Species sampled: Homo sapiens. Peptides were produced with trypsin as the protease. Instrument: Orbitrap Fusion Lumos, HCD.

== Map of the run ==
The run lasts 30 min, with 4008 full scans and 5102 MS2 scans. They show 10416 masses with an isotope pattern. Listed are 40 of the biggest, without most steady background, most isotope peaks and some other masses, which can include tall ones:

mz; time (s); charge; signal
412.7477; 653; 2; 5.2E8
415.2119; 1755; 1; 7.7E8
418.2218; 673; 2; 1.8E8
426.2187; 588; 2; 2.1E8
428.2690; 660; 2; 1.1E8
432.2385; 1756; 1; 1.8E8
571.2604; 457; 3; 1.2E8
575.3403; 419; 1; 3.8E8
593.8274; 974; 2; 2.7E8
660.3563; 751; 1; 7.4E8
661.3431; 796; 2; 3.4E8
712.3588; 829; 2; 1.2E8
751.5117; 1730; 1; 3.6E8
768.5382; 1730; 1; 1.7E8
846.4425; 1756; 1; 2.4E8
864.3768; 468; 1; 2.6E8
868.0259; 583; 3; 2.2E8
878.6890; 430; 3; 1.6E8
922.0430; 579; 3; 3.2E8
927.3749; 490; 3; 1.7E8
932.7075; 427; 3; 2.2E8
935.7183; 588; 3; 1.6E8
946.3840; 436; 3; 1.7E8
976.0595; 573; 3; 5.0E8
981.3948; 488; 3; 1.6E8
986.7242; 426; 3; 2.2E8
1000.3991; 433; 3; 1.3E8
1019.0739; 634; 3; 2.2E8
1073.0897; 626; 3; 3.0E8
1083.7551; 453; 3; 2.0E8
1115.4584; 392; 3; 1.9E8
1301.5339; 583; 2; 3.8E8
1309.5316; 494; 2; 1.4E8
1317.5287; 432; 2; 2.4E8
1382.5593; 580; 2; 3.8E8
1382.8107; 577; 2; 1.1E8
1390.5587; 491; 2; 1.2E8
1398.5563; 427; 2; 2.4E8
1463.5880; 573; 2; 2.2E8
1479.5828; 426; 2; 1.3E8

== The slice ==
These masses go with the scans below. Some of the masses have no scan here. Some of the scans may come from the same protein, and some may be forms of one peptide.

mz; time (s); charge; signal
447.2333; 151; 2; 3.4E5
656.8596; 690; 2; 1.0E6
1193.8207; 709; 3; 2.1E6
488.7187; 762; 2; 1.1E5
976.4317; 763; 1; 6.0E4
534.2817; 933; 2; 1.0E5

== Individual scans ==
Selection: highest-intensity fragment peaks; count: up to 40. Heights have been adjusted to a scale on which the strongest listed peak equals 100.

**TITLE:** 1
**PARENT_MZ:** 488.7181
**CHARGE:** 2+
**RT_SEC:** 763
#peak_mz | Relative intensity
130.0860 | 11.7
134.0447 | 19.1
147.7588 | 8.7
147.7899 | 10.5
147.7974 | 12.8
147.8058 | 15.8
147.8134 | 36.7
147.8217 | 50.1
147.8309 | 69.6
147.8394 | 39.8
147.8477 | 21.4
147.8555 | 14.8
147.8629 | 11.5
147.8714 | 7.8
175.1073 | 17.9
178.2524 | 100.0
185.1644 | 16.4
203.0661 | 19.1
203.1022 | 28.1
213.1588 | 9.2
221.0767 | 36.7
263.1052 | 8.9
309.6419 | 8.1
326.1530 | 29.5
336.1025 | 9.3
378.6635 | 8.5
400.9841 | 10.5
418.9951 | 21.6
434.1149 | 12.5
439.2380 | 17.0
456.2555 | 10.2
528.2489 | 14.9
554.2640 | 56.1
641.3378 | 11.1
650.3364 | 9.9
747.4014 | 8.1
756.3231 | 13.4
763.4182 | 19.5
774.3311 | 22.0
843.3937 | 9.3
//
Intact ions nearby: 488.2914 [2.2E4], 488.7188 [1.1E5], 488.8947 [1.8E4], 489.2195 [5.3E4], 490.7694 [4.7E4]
Peaks accounted for: internal-PPMLD (554.2640); y2 (221.0767); internal-PPM (326.1530); b2 (203.1022); y7 (774.3311); y1 (134.0447); y2-H2O (203.0661); a2 (175.1073); internal-PPML (439.2380); b5 (528.2489); y7-H2O (756.3231); b6 (641.3378); y3 (336.1025); b8 (843.3937)
Top candidate: TTPPMLDSD [99%]

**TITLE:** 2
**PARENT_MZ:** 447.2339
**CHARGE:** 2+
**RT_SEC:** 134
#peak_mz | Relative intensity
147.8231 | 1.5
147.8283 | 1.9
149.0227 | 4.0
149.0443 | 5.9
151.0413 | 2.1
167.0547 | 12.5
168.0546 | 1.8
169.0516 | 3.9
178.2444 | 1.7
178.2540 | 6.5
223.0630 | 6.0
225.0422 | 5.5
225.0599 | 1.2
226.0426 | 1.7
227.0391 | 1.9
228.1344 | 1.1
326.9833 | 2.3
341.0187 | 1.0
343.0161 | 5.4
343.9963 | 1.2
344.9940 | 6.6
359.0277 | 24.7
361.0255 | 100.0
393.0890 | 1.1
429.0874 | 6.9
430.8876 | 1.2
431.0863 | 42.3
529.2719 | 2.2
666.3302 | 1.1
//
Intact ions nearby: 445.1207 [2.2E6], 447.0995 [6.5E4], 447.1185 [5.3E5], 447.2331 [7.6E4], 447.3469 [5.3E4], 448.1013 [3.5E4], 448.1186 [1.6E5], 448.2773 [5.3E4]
Peaks accounted for: y5 (529.2719); y6 (666.3302); b2 (228.1344)
Top candidate: VQHPNGNK [35%]

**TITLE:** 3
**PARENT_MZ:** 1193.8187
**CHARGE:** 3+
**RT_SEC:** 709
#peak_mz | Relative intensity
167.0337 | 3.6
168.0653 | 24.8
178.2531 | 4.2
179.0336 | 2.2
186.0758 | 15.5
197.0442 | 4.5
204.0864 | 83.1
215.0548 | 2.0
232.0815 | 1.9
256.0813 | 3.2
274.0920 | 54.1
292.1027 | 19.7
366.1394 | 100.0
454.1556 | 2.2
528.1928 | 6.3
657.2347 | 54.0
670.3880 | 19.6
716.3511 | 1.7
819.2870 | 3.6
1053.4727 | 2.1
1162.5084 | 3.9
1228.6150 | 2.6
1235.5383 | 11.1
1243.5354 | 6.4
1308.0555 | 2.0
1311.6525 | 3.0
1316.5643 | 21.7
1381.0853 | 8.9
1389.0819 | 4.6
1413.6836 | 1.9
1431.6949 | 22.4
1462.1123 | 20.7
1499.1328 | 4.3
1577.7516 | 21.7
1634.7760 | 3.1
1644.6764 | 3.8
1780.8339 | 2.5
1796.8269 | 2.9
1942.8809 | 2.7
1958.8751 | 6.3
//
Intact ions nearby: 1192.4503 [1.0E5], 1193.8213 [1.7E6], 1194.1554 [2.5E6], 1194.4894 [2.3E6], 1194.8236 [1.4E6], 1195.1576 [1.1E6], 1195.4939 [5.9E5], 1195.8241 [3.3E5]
Peaks accounted for: no ion series assigned
Top candidate: no confident match

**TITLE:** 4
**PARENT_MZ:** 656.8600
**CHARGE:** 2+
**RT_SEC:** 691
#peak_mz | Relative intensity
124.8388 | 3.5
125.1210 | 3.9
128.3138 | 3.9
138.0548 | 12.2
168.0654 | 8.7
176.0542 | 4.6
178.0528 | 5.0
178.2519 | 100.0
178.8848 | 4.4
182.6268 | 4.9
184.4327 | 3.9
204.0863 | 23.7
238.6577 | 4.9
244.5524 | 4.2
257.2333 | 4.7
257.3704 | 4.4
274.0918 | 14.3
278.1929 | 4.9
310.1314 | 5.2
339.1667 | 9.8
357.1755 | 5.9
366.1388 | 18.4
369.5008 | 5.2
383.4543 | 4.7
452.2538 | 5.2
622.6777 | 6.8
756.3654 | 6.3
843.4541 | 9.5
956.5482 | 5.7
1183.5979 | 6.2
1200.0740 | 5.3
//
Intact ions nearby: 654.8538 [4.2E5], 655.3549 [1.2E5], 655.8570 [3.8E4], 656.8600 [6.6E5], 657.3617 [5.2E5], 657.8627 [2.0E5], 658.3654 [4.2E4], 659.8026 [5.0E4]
Peaks accounted for: b4-H2O (339.1667); y8 (843.4541); b4 (357.1755); y9 (956.5482); b5-H2O (452.2538)
Top candidate: TPSALAILENANV [60%]

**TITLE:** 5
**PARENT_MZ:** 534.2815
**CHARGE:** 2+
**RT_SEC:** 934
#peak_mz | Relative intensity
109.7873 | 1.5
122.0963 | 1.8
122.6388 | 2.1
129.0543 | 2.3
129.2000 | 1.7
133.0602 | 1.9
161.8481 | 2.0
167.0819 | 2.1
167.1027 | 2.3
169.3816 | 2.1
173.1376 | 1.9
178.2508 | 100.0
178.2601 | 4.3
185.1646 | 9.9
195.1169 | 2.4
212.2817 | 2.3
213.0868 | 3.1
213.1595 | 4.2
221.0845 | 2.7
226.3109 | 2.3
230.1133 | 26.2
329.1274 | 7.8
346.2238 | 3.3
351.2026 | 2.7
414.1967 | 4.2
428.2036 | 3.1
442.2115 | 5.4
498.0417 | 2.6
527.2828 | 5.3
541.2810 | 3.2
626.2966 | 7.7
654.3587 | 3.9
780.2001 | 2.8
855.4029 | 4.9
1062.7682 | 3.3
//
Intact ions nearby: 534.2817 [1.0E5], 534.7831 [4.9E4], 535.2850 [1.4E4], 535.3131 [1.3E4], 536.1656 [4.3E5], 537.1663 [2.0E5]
Peaks accounted for: y2 (230.1133); a2 (185.1646); internal-PAC[+57.0215] (329.1274); internal-PAC[+57.0215]LPS (626.2966); internal-IPAC[+57.0215] (442.2115); y5 (527.2828); y8 (855.4029); y4 (414.1967); b2 (213.1595); b6 (654.3587); b5 (541.2810); y2-NH3 (213.0868); y1 (133.0602)
Top candidate: VIPAC[+57.0215]LPSPN [99%]

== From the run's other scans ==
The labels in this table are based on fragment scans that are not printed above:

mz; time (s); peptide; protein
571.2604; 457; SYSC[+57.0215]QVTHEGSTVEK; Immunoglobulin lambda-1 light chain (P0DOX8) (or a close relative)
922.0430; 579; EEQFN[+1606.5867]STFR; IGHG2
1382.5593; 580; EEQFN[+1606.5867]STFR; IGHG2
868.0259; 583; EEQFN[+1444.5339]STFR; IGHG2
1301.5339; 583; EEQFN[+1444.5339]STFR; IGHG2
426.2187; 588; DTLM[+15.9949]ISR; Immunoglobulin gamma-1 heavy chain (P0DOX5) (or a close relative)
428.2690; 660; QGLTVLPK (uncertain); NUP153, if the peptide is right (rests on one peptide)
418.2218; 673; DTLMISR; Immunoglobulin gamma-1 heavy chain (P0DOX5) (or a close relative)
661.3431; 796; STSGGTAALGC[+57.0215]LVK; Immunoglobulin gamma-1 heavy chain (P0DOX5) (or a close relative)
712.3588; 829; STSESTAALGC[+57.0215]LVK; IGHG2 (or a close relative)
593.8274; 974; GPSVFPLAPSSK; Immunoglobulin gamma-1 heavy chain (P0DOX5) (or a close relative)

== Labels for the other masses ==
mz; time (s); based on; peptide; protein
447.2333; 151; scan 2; VQHPNGNK (only a guess); IGHM (or a close relative), if the peptide is right
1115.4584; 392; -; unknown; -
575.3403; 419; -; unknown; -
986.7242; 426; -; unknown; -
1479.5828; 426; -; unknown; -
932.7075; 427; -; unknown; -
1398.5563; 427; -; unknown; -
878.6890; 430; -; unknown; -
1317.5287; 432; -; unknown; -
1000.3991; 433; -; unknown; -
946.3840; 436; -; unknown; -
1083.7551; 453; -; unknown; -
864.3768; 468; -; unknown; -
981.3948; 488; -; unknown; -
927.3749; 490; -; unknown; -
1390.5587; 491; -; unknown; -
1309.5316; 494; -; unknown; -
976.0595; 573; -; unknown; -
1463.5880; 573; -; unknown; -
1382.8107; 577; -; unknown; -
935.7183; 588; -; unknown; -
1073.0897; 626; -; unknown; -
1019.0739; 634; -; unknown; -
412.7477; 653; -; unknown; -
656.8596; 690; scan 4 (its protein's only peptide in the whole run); TPSALAILENANV (uncertain); ALDOC, if the peptide is right (rests on one peptide)
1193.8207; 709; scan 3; unknown; -
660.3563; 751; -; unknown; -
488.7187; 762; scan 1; TTPPMLDSD; IGHG2 (or a close relative)
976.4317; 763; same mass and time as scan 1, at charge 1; TTPPMLDSD; IGHG2 (or a close relative)
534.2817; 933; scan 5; VIPAC[+57.0215]LPSPN; PLG
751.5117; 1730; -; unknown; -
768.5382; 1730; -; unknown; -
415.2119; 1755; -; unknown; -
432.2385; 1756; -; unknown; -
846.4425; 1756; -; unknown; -